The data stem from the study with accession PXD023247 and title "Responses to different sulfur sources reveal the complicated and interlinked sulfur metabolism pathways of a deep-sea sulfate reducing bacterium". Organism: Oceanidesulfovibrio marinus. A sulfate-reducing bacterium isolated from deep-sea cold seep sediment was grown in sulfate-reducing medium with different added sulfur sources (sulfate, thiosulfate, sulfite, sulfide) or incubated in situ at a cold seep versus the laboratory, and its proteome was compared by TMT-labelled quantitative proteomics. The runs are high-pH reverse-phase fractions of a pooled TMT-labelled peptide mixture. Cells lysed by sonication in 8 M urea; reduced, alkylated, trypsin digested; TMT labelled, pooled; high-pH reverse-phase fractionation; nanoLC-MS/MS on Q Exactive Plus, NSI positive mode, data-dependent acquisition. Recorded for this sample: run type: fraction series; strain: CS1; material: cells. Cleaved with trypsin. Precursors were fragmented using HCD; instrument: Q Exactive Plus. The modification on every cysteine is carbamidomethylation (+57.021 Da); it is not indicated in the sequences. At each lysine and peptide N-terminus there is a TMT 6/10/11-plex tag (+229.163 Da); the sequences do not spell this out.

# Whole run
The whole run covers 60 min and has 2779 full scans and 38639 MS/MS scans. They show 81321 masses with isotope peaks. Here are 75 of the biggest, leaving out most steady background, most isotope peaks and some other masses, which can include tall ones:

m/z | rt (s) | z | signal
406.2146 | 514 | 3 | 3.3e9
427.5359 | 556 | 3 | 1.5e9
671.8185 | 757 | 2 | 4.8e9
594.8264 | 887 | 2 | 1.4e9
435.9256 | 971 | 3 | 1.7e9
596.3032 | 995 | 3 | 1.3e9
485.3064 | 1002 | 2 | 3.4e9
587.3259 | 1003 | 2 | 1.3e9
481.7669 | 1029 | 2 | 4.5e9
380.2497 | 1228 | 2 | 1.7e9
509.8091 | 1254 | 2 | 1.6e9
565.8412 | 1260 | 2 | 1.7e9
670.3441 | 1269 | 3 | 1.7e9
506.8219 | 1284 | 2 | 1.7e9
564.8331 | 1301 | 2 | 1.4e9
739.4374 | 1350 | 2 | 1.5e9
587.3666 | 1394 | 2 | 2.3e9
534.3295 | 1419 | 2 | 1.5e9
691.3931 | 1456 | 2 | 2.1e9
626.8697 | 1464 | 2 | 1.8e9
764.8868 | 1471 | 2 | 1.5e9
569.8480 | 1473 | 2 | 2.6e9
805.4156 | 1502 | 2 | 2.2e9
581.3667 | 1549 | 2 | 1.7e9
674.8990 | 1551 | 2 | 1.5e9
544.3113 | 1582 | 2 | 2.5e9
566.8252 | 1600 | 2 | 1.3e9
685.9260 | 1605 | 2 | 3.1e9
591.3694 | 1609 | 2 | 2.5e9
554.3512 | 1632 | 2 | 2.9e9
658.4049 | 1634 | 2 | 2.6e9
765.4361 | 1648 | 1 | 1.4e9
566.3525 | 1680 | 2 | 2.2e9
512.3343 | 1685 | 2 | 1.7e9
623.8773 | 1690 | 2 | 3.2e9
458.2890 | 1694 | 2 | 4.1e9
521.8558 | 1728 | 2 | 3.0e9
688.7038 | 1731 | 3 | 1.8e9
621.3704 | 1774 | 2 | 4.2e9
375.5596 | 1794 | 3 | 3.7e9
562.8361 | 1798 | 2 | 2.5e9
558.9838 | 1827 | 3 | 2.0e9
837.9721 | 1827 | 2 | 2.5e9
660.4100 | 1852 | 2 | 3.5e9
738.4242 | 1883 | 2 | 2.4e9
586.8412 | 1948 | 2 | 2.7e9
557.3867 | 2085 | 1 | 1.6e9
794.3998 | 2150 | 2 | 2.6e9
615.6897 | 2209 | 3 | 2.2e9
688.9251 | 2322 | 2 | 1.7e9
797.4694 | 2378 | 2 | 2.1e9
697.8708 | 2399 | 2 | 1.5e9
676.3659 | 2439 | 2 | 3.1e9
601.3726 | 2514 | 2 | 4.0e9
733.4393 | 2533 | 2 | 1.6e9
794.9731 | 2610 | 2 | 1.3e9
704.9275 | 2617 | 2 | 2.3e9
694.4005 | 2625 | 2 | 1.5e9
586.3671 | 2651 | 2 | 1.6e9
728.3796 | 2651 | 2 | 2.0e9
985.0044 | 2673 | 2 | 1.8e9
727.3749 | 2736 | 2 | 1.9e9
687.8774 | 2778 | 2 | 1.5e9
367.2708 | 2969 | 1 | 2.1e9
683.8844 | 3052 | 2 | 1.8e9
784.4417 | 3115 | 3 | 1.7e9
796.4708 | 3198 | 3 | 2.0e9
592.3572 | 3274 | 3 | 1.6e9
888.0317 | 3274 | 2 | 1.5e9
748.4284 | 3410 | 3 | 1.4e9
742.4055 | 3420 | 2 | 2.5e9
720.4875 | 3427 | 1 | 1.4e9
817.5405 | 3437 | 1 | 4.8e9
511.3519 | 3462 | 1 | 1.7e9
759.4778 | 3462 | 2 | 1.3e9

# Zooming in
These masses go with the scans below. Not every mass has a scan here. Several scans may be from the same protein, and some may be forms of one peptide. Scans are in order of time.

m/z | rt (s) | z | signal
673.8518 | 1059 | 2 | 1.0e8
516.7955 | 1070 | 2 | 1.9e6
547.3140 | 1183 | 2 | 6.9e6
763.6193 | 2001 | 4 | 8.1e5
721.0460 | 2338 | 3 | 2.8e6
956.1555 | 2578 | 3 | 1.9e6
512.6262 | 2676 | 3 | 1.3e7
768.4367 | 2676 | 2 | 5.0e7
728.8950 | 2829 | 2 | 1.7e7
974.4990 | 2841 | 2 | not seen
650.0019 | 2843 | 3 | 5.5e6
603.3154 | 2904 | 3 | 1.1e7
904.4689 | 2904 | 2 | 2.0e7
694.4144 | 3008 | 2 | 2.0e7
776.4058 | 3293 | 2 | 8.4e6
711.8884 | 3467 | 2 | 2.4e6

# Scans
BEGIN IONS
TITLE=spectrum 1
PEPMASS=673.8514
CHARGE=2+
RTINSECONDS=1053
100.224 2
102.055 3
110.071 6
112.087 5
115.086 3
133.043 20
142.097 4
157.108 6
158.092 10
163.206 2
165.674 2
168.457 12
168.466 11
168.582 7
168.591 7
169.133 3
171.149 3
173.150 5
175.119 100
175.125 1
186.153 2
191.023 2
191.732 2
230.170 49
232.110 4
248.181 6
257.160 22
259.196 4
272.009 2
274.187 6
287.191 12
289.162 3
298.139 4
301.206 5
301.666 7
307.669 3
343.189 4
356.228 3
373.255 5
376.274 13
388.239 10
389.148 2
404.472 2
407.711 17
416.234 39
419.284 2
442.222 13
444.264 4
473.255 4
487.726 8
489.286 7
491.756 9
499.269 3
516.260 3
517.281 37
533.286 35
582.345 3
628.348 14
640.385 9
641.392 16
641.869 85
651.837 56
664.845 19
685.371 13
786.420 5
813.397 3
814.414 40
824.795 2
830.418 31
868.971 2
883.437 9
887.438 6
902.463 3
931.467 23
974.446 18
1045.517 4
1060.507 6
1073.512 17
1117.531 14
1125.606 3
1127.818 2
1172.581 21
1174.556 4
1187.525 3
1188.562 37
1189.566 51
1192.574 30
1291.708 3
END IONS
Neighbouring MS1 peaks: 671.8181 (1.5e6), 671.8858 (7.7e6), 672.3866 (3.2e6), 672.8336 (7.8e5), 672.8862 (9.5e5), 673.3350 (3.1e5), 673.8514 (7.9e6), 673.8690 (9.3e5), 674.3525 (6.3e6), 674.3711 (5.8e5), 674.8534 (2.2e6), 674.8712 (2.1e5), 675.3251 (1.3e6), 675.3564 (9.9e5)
Candidate: GETPAECVVR, 99%
Protein: Adenine DNA glycosylase (mutY, A0ABX6NHL4)
Peak assignments: 175.119: y_1; 274.187: y_2; 373.255: y_3; 533.286: y_4; 830.418: y_7; 931.467: y_8; 1060.507: y_9; 287.191: b_1; 416.234: b_2; 517.281: b_3; 685.371: b_5; 814.414: b_6; 974.446: b_7; 1073.512: b_8; 1172.581: b_9; 157.108: y_1-H2O; 158.092: y_1-NH3; 257.160: y_2-NH3; 356.228: y_3-NH3; 516.260: y_4-NH3; 813.397: y_7-NH3; 499.269: b_3-H2O; 259.196: a_1; 388.239: a_2; 489.286: a_3; 786.420: a_6; 1045.517: a_8; 664.845: p-H2O(2+); 298.139: PAE internal; 389.148: ECV internal; 102.055: E immonium; 112.087: R-NH3 immonium; 133.043: C(cam) immonium; 230.170: tag ion

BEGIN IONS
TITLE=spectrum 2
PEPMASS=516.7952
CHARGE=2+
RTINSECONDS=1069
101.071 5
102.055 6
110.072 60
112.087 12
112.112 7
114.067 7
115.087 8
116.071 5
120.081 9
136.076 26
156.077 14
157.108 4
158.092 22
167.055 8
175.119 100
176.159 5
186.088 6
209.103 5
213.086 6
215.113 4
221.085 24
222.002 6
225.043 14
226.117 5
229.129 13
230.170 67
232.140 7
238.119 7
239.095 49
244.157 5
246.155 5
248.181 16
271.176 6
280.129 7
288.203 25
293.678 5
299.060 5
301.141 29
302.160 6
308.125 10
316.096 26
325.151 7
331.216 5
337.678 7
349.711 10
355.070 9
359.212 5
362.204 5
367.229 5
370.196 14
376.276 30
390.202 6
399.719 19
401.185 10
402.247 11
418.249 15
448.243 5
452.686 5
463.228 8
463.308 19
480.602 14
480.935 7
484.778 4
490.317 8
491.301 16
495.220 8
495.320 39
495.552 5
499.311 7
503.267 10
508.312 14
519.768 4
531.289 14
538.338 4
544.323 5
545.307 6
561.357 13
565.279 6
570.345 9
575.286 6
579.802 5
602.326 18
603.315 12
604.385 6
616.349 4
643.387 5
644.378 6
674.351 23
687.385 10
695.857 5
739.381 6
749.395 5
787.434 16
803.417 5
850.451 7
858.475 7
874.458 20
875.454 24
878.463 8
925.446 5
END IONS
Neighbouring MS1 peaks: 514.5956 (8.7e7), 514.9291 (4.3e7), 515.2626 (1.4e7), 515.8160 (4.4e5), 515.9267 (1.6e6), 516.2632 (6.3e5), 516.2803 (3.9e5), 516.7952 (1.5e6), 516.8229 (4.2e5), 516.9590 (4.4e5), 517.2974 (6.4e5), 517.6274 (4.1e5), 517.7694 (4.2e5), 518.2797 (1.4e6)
Candidate: CVNALAR, 98%
Protein: Transcriptional regulator (DQK91_07960, A0A6P1ZH72)
Peak assignments: 175.119: y_1; 246.155: y_2; 544.323: y_5; 643.387: y_6; 390.202: b_1; 603.315: b_3; 674.351: b_4; 787.434: b_5; 858.475: b_6; 157.108: y_1-H2O; 158.092: y_1-NH3; 229.129: y_2-NH3; 362.204: a_1; 112.087: R-NH3 immonium; 230.170: tag ion

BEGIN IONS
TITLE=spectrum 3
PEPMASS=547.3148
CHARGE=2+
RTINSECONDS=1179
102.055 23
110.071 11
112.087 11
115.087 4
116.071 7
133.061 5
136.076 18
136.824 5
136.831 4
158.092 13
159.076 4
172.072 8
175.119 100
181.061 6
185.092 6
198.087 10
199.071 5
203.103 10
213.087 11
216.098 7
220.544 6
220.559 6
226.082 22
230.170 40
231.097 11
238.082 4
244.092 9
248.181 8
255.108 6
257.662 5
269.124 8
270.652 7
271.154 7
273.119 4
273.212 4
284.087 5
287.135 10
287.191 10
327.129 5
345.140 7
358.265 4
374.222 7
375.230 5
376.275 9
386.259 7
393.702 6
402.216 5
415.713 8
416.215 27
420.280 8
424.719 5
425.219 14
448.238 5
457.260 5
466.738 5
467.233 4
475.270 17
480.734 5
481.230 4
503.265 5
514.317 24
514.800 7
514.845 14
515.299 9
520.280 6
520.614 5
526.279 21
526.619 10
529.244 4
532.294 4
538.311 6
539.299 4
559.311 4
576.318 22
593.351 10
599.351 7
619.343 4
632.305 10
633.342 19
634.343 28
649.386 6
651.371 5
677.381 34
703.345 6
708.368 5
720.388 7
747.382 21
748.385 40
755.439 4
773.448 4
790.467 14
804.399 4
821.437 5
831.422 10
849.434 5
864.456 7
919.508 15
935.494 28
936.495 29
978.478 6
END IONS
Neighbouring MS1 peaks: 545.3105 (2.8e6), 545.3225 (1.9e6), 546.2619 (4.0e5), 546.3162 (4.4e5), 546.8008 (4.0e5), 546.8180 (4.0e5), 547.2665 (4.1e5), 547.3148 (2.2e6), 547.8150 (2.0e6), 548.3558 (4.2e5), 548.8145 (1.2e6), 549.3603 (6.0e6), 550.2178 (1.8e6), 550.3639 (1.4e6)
Candidate: GVQYIER, 95%
Protein: Adenine DNA glycosylase (mutY, A0ABX6NHL4)
Peak assignments: 175.119: y_1; 708.368: y_5; 287.191: b_1; 386.259: b_2; 514.317: b_3; 677.381: b_4; 790.467: b_5; 919.508: b_6; 158.092: y_1-NH3; 287.135: y_2-NH3; 358.265: a_2; 649.386: a_4; 538.311: p-H2O(2+); 102.055: E immonium; 112.087: R-NH3 immonium; 136.076: Y immonium; 230.170: tag ion

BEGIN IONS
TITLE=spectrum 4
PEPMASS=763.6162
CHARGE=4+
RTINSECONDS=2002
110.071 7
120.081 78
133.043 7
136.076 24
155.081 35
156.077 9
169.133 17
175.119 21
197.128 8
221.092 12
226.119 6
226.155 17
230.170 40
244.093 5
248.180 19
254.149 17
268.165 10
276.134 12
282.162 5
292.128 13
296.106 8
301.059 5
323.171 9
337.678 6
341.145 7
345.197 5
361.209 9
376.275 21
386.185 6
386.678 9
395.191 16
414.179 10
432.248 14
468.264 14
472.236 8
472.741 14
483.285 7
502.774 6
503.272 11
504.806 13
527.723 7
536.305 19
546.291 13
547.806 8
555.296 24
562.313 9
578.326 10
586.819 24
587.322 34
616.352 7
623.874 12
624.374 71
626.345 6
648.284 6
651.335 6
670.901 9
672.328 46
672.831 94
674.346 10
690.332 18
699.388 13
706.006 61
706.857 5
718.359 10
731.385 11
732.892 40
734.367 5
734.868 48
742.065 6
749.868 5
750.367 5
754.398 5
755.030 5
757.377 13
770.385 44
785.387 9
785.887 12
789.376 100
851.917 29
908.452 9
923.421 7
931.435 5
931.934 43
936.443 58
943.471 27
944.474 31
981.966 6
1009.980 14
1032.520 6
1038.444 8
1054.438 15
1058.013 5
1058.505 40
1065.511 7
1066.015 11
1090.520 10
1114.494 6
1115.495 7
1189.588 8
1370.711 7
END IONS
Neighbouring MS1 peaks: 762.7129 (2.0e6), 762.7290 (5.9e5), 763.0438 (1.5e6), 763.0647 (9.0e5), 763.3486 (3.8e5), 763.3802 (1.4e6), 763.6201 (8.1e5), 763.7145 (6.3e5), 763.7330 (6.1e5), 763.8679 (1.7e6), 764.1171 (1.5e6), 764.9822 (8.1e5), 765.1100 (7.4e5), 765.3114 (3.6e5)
Candidate: MANQDFPGVCYAGCQDKDCK, 99%
Protein: DNA-binding protein (DQK91_02455, A0A6P1ZLI1)
Peak assignments: 376.275: y_1; 536.305: y_2; 651.335: y_3; 562.313: y_5(2+); 626.345: y_6(2+); 734.868: y_8(2+); 770.385: y_9(2+); 851.917: y_10(2+); 931.934: y_11(2+); 1009.980: y_13(2+); 1058.505: y_14(2+); 706.006: y_14(3+); 755.030: y_15(3+); 361.209: b_1; 432.248: b_2; 546.291: b_3; 674.346: b_4; 789.376: b_5; 936.443: b_6; 1090.520: b_8; 1189.588: b_9; 923.421: y_11-NH3(2+); 908.452: a_6; 254.149: PGV internal; 292.128: YAG internal; 414.179: PGVC internal; 648.284: PGVCYA internal; 120.081: F immonium; 133.043: C(cam) immonium; 136.076: Y immonium; 230.170: tag ion

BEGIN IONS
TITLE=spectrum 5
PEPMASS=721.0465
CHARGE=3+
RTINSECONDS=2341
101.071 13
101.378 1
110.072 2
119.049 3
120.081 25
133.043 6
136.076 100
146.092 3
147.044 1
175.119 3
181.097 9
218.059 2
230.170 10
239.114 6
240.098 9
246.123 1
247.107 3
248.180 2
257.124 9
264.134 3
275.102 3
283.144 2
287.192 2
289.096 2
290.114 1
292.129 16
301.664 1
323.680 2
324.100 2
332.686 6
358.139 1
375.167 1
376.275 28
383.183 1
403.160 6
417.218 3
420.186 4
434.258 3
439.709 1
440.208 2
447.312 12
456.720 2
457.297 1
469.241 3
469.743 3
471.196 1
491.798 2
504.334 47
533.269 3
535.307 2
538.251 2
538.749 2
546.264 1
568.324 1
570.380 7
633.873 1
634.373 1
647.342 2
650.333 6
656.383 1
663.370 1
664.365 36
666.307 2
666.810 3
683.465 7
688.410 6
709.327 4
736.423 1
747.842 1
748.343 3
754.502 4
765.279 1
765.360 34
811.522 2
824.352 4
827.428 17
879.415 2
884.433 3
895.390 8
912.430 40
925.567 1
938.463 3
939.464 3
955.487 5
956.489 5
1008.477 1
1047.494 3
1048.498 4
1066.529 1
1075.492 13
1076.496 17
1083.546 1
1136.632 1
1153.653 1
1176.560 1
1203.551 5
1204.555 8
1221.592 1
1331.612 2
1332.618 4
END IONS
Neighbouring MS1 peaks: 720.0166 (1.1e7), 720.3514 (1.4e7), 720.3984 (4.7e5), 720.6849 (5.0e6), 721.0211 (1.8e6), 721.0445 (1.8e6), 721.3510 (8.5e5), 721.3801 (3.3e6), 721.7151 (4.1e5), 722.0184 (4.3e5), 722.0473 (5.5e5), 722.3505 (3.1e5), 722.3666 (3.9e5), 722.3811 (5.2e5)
Candidate: GIGIIAGNGGNIADYEGANR, 99%
Protein: Iron-containing alcohol dehydrogenase (E8L03_11985, A0ABX6NHB5)
Peak assignments: 175.119: y_1; 417.218: y_4; 546.264: y_5; 709.327: y_6; 824.352: y_7; 895.390: y_8; 1008.477: y_9; 287.192: b_1; 457.297: b_3; 570.380: b_4; 683.465: b_5; 754.502: b_6; 811.522: b_7; 925.567: b_8; 1153.653: b_11; 1136.632: b_11-NH3; 136.076: Y immonium; 230.170: tag ion
Further peaks fit a co-eluting peptide: GFTDDFYQQYCGAK/3 at m/z 720.02, with 376.275: y_1; 434.258: b_2; 447.312: y_2; 504.334: y_3; 535.307: b_3; 650.333: b_4; 664.365: y_4; 765.360: b_5; 827.428: y_5; 912.430: b_6; 955.487: y_6; 1075.492: b_7; 1083.546: y_7; 1203.551: b_8; 1331.612: b_9

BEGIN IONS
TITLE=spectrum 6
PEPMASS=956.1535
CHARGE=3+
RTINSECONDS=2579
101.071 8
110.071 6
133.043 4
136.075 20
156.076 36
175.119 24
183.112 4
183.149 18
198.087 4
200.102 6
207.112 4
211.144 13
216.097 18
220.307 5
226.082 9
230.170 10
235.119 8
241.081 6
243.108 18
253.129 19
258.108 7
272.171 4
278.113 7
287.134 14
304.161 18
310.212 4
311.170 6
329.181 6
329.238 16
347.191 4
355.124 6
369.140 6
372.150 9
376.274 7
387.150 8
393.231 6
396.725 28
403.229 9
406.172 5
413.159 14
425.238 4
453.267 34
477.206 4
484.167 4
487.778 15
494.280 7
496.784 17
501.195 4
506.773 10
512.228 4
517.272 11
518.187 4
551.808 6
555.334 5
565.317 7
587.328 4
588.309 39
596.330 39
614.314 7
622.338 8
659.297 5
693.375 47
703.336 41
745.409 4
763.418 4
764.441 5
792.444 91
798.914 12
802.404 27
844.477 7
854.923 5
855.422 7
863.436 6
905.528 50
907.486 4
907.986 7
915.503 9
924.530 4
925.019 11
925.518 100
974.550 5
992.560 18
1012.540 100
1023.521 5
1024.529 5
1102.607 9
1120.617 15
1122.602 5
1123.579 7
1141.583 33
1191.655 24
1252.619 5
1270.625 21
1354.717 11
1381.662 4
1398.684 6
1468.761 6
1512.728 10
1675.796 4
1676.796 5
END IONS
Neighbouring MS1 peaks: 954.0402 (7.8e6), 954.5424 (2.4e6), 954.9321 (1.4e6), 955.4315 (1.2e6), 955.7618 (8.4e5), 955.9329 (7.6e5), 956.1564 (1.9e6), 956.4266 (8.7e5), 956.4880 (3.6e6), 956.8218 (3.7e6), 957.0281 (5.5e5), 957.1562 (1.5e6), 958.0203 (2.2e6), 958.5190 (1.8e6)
Candidate: YTAGAVLSQAYNQEEPIVDANVER, 99%
Protein: Adenine DNA glycosylase (mutY, A0ABX6NHL4)
Peak assignments: 175.119: y_1; 304.161: y_2; 403.229: y_3; 517.272: y_4; 588.309: y_5; 703.336: y_6; 802.404: y_7; 1012.540: y_9; 506.773: y_9(2+); 1141.583: y_10; 1270.625: y_11; 1398.684: y_12; 1512.728: y_13; 1675.796: y_14; 393.231: b_1; 494.280: b_2; 565.317: b_3; 622.338: b_4; 693.375: b_5; 792.444: b_6; 905.528: b_7; 992.560: b_8; 1120.617: b_9; 1191.655: b_10; 1354.717: b_11; 1468.761: b_12; 287.134: y_2-NH3; 1123.579: y_10-H2O; 1252.619: y_11-H2O; 1381.662: y_12-NH3; 974.550: b_8-H2O; 1102.607: b_9-H2O; 183.149: PI-CO internal; 198.087: SQ-H2O internal; 200.102: QA internal; 211.144: PI internal; 216.097: SQ internal; 243.108: NQ internal; 258.108: QE internal; 278.113: YN internal; 310.212: PIV internal; 311.170: LSQ-H2O internal; 329.181: LSQ internal; 369.140: QEE-H2O internal; 372.150: NQE internal; 387.150: QEE internal; 406.172: YNQ internal; 425.238: PIVD internal; 477.206: QAYN internal; 501.195: NQEE internal; 101.071: Q immonium; 136.075: Y immonium; 230.170: tag ion; 1676.796: y_14+i

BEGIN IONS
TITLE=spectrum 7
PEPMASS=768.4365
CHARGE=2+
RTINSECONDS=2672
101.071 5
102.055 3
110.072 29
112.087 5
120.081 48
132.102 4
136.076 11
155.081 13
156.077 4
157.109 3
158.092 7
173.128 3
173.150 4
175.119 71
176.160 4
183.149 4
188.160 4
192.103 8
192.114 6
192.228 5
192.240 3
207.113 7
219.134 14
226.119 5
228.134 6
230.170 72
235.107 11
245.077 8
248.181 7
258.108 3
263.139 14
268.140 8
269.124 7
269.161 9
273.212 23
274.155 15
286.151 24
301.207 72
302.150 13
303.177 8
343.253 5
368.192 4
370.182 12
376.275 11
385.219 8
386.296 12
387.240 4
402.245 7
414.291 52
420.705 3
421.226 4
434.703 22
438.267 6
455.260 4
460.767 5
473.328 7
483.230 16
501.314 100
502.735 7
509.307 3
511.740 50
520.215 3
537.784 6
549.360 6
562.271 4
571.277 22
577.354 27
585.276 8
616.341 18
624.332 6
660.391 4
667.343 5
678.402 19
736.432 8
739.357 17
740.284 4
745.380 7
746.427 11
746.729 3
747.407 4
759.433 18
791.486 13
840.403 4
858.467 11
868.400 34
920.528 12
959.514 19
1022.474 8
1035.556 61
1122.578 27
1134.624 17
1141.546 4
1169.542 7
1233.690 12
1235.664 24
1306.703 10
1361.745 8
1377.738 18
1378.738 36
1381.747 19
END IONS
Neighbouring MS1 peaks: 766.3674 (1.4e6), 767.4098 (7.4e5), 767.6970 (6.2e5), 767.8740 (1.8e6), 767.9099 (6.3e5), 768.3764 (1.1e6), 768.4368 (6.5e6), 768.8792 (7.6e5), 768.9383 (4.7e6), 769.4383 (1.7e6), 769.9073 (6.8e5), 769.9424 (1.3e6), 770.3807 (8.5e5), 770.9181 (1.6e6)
Candidate: ALYTLEDVVQR, 99%
Protein: ABC transporter ATP-binding protein (E8L03_13535, A0ABX6NI43)
Peak assignments: 175.119: y_1; 303.177: y_2; 402.245: y_3; 501.314: y_4; 616.341: y_5; 745.380: y_6; 858.467: y_7; 959.514: y_8; 1122.578: y_9; 1235.664: y_10; 301.207: b_1; 414.291: b_2; 577.354: b_3; 678.402: b_4; 791.486: b_5; 920.528: b_6; 1035.556: b_7; 1134.624: b_8; 1233.690: b_9; 1361.745: b_10; 157.109: y_1-H2O; 158.092: y_1-NH3; 286.151: y_2-NH3; 385.219: y_3-NH3; 421.226: y_7-NH3(2+); 660.391: b_4-H2O; 273.212: a_1; 386.296: a_2; 549.360: a_3; 759.433: p-H2O(2+); 228.134: VQ internal; 245.077: ED internal; 101.071: Q immonium; 102.055: E immonium; 112.087: R-NH3 immonium; 136.076: Y immonium; 230.170: tag ion

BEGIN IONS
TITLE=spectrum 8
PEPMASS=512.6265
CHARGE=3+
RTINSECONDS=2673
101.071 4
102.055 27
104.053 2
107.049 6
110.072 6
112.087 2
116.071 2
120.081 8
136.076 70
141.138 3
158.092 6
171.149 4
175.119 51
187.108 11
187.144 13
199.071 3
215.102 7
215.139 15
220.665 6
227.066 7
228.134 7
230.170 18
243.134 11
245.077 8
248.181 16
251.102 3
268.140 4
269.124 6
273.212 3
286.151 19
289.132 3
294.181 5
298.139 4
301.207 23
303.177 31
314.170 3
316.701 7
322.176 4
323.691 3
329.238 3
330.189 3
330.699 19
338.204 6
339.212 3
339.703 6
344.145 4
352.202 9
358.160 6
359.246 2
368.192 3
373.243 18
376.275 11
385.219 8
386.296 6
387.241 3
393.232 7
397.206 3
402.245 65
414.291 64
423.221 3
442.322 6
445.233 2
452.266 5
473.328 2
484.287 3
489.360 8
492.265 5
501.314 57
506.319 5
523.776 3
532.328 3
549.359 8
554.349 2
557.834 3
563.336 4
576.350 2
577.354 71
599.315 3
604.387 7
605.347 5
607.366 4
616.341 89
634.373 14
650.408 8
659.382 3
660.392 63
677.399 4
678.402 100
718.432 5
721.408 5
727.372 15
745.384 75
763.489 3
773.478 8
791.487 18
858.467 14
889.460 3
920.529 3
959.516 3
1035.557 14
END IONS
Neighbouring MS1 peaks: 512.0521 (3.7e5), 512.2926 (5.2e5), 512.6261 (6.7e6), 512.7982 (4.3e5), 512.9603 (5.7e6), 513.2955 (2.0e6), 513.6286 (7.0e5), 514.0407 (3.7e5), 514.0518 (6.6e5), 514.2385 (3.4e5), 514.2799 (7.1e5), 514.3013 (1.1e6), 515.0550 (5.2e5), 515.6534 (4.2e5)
Same neutral mass as scan 7, at another charge and at about the same time. Recurring here: that scan's y_1, y_2, y_3, y_4, y_5, y_6, y_7 and y_8.
Candidate: ALYTLEDVVQR, 99%
Protein: ABC transporter ATP-binding protein (E8L03_13535, A0ABX6NI43)
Peak assignments: 175.119: y_1; 303.177: y_2; 402.245: y_3; 501.314: y_4; 616.341: y_5; 745.384: y_6; 858.467: y_7; 959.516: y_8; 301.207: b_1; 414.291: b_2; 577.354: b_3; 678.402: b_4; 791.487: b_5; 920.529: b_6; 1035.557: b_7; 158.092: y_1-NH3; 286.151: y_2-NH3; 385.219: y_3-NH3; 484.287: y_4-NH3; 599.315: y_5-NH3; 727.372: y_6-H2O; 660.392: b_4-H2O; 773.478: b_5-H2O; 273.212: a_1; 386.296: a_2; 549.359: a_3; 650.408: a_4; 763.489: a_5; 187.108: DV-CO internal; 187.144: TL-CO internal; 215.102: DV internal; 215.139: TL internal; 227.066: ED-H2O internal; 228.134: VQ internal; 243.134: LE internal; 245.077: ED internal; 314.170: DVV internal; 344.145: EDV internal; 358.160: LED internal; 101.071: Q immonium; 102.055: E immonium; 112.087: R-NH3 immonium; 136.076: Y immonium; 230.170: tag ion

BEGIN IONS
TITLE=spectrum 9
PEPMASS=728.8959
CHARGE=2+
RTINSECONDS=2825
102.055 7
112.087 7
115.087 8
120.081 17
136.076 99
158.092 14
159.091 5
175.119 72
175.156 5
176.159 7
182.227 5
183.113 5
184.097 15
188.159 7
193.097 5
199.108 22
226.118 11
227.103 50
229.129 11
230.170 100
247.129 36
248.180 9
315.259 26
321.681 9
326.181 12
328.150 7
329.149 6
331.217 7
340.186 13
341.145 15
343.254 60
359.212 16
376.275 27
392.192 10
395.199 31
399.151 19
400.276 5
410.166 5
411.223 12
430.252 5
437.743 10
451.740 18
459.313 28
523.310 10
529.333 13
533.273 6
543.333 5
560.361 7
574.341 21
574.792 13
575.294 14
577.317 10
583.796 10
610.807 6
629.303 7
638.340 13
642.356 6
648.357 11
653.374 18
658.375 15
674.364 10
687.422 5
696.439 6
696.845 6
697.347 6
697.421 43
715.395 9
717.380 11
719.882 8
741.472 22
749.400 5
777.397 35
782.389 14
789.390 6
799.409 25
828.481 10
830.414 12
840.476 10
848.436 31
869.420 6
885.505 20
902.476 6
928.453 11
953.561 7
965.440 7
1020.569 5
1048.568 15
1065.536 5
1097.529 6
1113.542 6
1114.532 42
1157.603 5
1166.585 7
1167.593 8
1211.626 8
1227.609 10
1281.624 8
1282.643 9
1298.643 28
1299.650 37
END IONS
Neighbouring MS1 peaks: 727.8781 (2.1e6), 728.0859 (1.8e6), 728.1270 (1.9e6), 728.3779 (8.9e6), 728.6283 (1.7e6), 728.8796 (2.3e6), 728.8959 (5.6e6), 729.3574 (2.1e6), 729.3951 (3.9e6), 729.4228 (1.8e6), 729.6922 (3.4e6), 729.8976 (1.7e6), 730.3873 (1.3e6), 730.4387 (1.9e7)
Candidate: LWEGLGYYAR, 99%
Protein: Adenine DNA glycosylase (mutY, A0ABX6NHL4)
Peak assignments: 175.119: y_1; 629.303: y_5; 799.409: y_7; 928.453: y_8; 1114.532: y_9; 343.254: b_1; 529.333: b_2; 658.375: b_3; 715.395: b_4; 828.481: b_5; 885.505: b_6; 1048.568: b_7; 1211.626: b_8; 158.092: y_1-NH3; 229.129: y_2-NH3; 392.192: y_3-NH3; 782.389: y_7-NH3; 315.259: a_1; 1020.569: a_7; 719.882: p-H2O(2+); 102.055: E immonium; 112.087: R-NH3 immonium; 136.076: Y immonium; 159.091: W immonium; 230.170: tag ion

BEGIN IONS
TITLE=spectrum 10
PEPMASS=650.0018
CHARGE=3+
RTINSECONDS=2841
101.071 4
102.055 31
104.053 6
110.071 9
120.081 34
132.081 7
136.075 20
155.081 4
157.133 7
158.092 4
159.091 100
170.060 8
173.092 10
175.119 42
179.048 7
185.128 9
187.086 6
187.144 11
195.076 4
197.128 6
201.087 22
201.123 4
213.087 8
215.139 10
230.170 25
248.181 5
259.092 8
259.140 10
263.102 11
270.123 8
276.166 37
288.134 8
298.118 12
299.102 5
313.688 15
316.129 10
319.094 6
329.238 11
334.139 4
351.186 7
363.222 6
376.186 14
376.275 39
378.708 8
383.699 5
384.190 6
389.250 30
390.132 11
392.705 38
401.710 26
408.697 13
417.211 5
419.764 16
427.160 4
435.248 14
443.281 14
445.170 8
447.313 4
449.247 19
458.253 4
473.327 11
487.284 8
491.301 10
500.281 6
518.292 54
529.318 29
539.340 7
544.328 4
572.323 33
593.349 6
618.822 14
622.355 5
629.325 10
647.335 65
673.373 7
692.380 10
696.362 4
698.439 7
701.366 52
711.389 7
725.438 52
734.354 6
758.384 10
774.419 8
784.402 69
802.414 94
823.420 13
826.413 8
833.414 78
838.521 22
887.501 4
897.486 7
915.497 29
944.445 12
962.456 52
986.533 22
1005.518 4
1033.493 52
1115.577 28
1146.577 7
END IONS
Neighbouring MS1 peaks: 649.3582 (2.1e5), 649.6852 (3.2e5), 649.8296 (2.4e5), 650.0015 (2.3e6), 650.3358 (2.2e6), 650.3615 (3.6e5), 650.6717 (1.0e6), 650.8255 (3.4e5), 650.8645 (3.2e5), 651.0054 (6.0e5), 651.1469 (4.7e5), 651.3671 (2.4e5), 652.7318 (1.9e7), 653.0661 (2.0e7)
Candidate: VNEETLAEWEEITR, 99%
Protein: Transcriptional regulator (DQK91_07960, A0A6P1ZH72)
Peak assignments: 175.119: y_1; 276.166: y_2; 389.250: y_3; 518.292: y_4; 647.335: y_5; 833.414: y_6; 417.211: y_6(2+); 962.456: y_7; 1033.493: y_8; 1146.577: y_9; 329.238: b_1; 443.281: b_2; 572.323: b_3; 701.366: b_4; 802.414: b_5; 915.497: b_6; 986.533: b_7; 1115.577: b_8; 158.092: y_1-NH3; 259.140: y_2-NH3; 500.281: y_4-H2O; 629.325: y_5-H2O; 408.697: y_6-NH3(2+); 944.445: y_7-H2O; 784.402: b_5-H2O; 897.486: b_6-H2O; 544.328: a_3; 673.373: a_4; 774.419: a_5; 887.501: a_6; 157.133: LA-CO internal; 173.092: AE-CO internal; 185.128: LA internal; 187.144: TL-CO internal; 197.128: TL-H2O internal; 201.087: AE internal; 215.139: TL internal; 259.092: EE internal; 288.134: EW-CO internal; 298.118: EW-H2O internal; 316.129: EW internal; 427.160: EWE-H2O internal; 445.170: EWE internal; 102.055: E immonium; 159.091: W immonium; 230.170: tag ion

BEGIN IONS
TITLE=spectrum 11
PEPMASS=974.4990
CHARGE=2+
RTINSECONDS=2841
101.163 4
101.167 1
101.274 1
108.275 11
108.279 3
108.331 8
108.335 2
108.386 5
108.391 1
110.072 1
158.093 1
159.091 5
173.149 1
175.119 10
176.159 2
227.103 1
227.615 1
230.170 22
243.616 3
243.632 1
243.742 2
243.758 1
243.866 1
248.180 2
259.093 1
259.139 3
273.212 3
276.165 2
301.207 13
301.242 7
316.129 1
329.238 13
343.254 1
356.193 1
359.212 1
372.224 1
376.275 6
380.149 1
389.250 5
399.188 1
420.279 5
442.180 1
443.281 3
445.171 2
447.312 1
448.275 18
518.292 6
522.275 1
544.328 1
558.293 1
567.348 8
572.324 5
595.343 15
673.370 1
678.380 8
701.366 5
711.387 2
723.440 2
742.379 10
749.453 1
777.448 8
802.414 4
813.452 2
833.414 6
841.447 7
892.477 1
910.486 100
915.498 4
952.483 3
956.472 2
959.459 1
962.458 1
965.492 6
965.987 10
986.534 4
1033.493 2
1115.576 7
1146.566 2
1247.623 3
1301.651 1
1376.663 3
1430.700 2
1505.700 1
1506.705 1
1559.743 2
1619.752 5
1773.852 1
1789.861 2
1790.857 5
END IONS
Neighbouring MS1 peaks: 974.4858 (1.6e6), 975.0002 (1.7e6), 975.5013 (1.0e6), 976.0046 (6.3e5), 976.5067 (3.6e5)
The same neutral mass as scan 10, at another charge and at about the same time. Shared peaks include scan 10's y_1, y_2, y_3, y_4, y_6, y_7, y_8 and y_9.
Candidate: VNEETLAEWEEITR, 99%
Protein: Transcriptional regulator (DQK91_07960, A0A6P1ZH72)
Peak assignments: 175.119: y_1; 276.165: y_2; 389.250: y_3; 518.292: y_4; 833.414: y_6; 962.458: y_7; 1033.493: y_8; 1146.566: y_9; 1247.623: y_10; 1376.663: y_11; 1505.700: y_12; 1619.752: y_13; 329.238: b_1; 443.281: b_2; 572.324: b_3; 701.366: b_4; 802.414: b_5; 915.498: b_6; 986.534: b_7; 1115.576: b_8; 1301.651: b_9; 1430.700: b_10; 1559.743: b_11; 158.093: y_1-NH3; 259.139: y_2-NH3; 372.224: y_3-NH3; 301.242: a_1; 544.328: a_3; 673.370: a_4; 965.492: p-H2O(2+); 965.987: p-NH3(2+); 445.171: EWE internal; 159.091: W immonium; 230.170: tag ion; 1506.705: y_12+i

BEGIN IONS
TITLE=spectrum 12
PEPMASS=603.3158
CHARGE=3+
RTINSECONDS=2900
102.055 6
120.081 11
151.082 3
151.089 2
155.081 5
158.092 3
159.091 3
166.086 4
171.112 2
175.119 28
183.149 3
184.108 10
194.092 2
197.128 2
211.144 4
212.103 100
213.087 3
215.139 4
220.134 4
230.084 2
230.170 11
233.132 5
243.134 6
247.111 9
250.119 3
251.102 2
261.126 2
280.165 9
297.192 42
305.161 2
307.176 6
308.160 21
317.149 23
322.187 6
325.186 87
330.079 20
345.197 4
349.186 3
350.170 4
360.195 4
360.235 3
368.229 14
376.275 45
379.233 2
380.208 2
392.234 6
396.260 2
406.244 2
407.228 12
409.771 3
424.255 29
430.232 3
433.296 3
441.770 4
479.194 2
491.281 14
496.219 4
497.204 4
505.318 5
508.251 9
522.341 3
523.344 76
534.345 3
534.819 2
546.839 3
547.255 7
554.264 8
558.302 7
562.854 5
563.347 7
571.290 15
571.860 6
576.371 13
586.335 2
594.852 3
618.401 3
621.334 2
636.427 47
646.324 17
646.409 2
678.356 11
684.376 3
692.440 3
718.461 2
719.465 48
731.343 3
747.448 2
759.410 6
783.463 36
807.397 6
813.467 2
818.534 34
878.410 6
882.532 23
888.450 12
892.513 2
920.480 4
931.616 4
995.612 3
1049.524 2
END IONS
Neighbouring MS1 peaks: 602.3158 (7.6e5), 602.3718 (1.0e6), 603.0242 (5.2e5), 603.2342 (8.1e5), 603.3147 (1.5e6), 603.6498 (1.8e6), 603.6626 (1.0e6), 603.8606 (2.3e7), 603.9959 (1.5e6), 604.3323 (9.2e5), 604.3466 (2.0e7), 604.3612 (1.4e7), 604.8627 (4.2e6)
Candidate: N(deam)SDVIELEGLGEFR, 90%
Protein: DNA-binding protein (DQK91_02455, A0A6P1ZLI1)
Peak assignments: 175.119: y_1; 322.187: y_2; 508.251: y_4; 621.334: y_5; 678.356: y_6; 807.397: y_7; 920.480: y_8; 1049.524: y_9; 345.197: b_1; 547.255: b_3; 646.324: b_4; 759.410: b_5; 888.450: b_6; 158.092: y_1-NH3; 305.161: y_2-NH3; 102.055: E immonium; 120.081: F immonium; 230.170: tag ion

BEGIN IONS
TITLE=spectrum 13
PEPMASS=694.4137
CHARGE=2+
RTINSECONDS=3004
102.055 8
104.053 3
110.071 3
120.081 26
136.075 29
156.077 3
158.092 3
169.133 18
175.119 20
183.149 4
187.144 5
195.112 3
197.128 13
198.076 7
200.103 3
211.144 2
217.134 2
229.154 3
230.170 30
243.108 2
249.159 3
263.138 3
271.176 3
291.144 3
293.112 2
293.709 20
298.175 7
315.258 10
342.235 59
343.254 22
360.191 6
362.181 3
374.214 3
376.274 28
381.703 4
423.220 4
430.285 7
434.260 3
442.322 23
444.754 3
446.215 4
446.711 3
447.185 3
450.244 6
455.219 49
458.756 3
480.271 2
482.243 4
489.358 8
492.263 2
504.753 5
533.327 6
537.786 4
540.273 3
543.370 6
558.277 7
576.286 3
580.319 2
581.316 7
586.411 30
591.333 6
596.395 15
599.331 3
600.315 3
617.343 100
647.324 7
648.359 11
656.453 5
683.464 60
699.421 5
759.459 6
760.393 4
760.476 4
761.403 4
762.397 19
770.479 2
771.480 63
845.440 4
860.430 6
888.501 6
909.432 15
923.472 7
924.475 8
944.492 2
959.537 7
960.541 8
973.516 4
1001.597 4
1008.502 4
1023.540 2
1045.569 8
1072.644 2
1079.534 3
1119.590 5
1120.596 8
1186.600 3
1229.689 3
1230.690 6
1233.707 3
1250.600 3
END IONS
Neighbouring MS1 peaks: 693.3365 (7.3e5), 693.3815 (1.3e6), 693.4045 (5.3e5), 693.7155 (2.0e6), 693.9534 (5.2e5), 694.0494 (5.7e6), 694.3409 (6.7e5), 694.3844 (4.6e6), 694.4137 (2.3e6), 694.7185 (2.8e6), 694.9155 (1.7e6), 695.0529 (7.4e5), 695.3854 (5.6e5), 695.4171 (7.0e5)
Candidate: ISIIDPTMLR, 99%
Protein: Iron-containing alcohol dehydrogenase (E8L03_11985, A0ABX6NHB5)
Peak assignments: 175.119: y_1; 617.343: y_5; 1045.569: y_9; 343.254: b_1; 430.285: b_2; 543.370: b_3; 656.453: b_4; 771.480: b_5; 158.092: y_1-NH3; 271.176: y_2-NH3; 599.331: y_5-H2O; 600.315: y_5-NH3; 315.258: a_1; 104.053: M immonium; 230.170: tag ion

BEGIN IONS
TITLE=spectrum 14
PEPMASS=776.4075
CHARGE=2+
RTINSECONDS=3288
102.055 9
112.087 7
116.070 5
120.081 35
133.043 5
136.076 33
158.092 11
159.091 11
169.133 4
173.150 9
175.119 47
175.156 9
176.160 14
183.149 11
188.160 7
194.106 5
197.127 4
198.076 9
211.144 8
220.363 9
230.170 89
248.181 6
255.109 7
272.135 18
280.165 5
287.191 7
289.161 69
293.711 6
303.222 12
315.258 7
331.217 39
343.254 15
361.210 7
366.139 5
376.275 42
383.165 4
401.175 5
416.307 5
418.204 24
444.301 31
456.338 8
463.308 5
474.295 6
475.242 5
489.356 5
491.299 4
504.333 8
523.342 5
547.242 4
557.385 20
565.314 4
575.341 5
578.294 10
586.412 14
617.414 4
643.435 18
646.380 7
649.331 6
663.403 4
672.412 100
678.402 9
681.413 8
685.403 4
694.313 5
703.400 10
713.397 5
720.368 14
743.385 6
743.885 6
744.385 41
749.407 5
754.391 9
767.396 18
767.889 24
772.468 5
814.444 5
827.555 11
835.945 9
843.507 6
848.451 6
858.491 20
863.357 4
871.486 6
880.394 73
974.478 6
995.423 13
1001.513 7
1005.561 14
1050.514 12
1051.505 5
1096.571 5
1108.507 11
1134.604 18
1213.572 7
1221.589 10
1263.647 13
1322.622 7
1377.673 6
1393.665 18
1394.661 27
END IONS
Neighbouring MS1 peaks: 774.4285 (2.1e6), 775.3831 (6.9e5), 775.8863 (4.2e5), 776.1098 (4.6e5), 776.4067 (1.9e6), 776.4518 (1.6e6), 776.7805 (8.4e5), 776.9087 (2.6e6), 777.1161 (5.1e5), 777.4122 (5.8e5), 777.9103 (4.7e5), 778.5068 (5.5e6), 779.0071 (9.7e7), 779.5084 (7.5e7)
Candidate: TLLDWFEENR, 99%
Protein: Adenine DNA glycosylase (mutY, A0ABX6NHL4)
Peak assignments: 175.119: y_1; 289.161: y_2; 418.204: y_3; 547.242: y_4; 694.313: y_5; 880.394: y_6; 995.423: y_7; 1108.507: y_8; 1221.589: y_9; 331.217: b_1; 444.301: b_2; 557.385: b_3; 672.412: b_4; 858.491: b_5; 1005.561: b_6; 1134.604: b_7; 1263.647: b_8; 158.092: y_1-NH3; 272.135: y_2-NH3; 401.175: y_3-NH3; 303.222: a_1; 416.307: a_2; 767.396: p-H2O(2+); 767.889: p-NH3(2+); 102.055: E immonium; 112.087: R-NH3 immonium; 120.081: F immonium; 159.091: W immonium; 230.170: tag ion

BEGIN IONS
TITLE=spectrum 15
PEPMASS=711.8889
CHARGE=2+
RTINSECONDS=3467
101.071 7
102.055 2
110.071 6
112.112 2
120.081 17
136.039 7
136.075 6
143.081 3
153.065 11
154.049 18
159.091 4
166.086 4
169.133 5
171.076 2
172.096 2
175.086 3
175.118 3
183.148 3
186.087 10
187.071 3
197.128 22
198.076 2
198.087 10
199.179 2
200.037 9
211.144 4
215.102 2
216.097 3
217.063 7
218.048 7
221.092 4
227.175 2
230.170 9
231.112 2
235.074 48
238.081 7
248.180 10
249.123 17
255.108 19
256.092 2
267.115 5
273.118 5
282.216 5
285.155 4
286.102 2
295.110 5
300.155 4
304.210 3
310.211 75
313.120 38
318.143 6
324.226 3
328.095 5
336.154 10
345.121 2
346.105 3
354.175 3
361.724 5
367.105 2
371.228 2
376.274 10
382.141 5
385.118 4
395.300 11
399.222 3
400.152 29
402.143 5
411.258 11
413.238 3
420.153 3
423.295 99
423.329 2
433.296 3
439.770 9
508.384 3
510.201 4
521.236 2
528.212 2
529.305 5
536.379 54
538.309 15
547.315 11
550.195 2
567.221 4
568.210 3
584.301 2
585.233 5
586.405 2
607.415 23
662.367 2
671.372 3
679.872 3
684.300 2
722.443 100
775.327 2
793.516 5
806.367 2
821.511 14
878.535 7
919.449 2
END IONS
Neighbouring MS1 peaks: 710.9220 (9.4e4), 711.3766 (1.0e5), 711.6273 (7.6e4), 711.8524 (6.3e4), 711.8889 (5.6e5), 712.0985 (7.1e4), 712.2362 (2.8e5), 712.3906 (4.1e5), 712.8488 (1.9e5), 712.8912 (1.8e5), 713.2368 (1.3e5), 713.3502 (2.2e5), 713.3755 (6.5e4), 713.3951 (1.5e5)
Candidate: not identified

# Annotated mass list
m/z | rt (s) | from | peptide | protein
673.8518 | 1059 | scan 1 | GETPAECVVR | mutY
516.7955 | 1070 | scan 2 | CVNALAR | Transcriptional regulator (A0A6P1ZH72)
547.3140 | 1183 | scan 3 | GVQYIER | mutY
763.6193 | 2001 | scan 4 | MANQDFPGVCYAGCQDKDCK | DNA-binding protein (A0A6P1ZLI1)
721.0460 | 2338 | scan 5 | GIGIIAGNGGNIADYEGANR | Iron-containing alcohol dehydrogenase (A0ABX6NHB5)
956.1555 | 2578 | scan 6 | YTAGAVLSQAYNQEEPIVDANVER | mutY
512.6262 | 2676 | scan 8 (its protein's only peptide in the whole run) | ALYTLEDVVQR | ABC transporter ATP-binding protein (A0ABX6NI43) (rests on one peptide)
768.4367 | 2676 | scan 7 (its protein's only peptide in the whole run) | ALYTLEDVVQR | ABC transporter ATP-binding protein (A0ABX6NI43) (rests on one peptide)
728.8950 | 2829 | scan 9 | LWEGLGYYAR | mutY
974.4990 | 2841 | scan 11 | VNEETLAEWEEITR | Transcriptional regulator (A0A6P1ZH72)
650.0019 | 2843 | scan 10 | VNEETLAEWEEITR | Transcriptional regulator (A0A6P1ZH72)
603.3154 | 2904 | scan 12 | N(deam)SDVIELEGLGEFR | DNA-binding protein (A0A6P1ZLI1)
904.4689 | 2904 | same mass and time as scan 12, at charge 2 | N(deam)SDVIELEGLGEFR | DNA-binding protein (A0A6P1ZLI1)
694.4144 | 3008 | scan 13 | ISIIDPTMLR | Iron-containing alcohol dehydrogenase (A0ABX6NHB5)
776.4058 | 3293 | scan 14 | TLLDWFEENR | mutY
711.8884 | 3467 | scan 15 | unassigned | -

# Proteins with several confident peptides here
- Scans 1, 3, 6, 9 and 14: 5 peptides of Adenine DNA glycosylase (mutY, A0ABX6NHL4). These scans cover residues 10-19, 48-54, 76-85, 120-143 and 268-277 of its 366 residues.
- Scans 2, 10 and 11: 2 peptides of Transcriptional regulator (DQK91_07960, A0A6P1ZH72). These scans cover residues 32-38 and 73-86 of its 95 residues.
- Scans 4 and 12: 2 peptides of DNA-binding protein (DQK91_02455, A0A6P1ZLI1). These scans cover residues 1-20 and 79-92 of its 116 residues.
- Scans 5 and 13: 2 peptides of Iron-containing alcohol dehydrogenase (E8L03_11985, A0ABX6NHB5). These scans cover residues 108-127 and 174-183 of its 383 residues.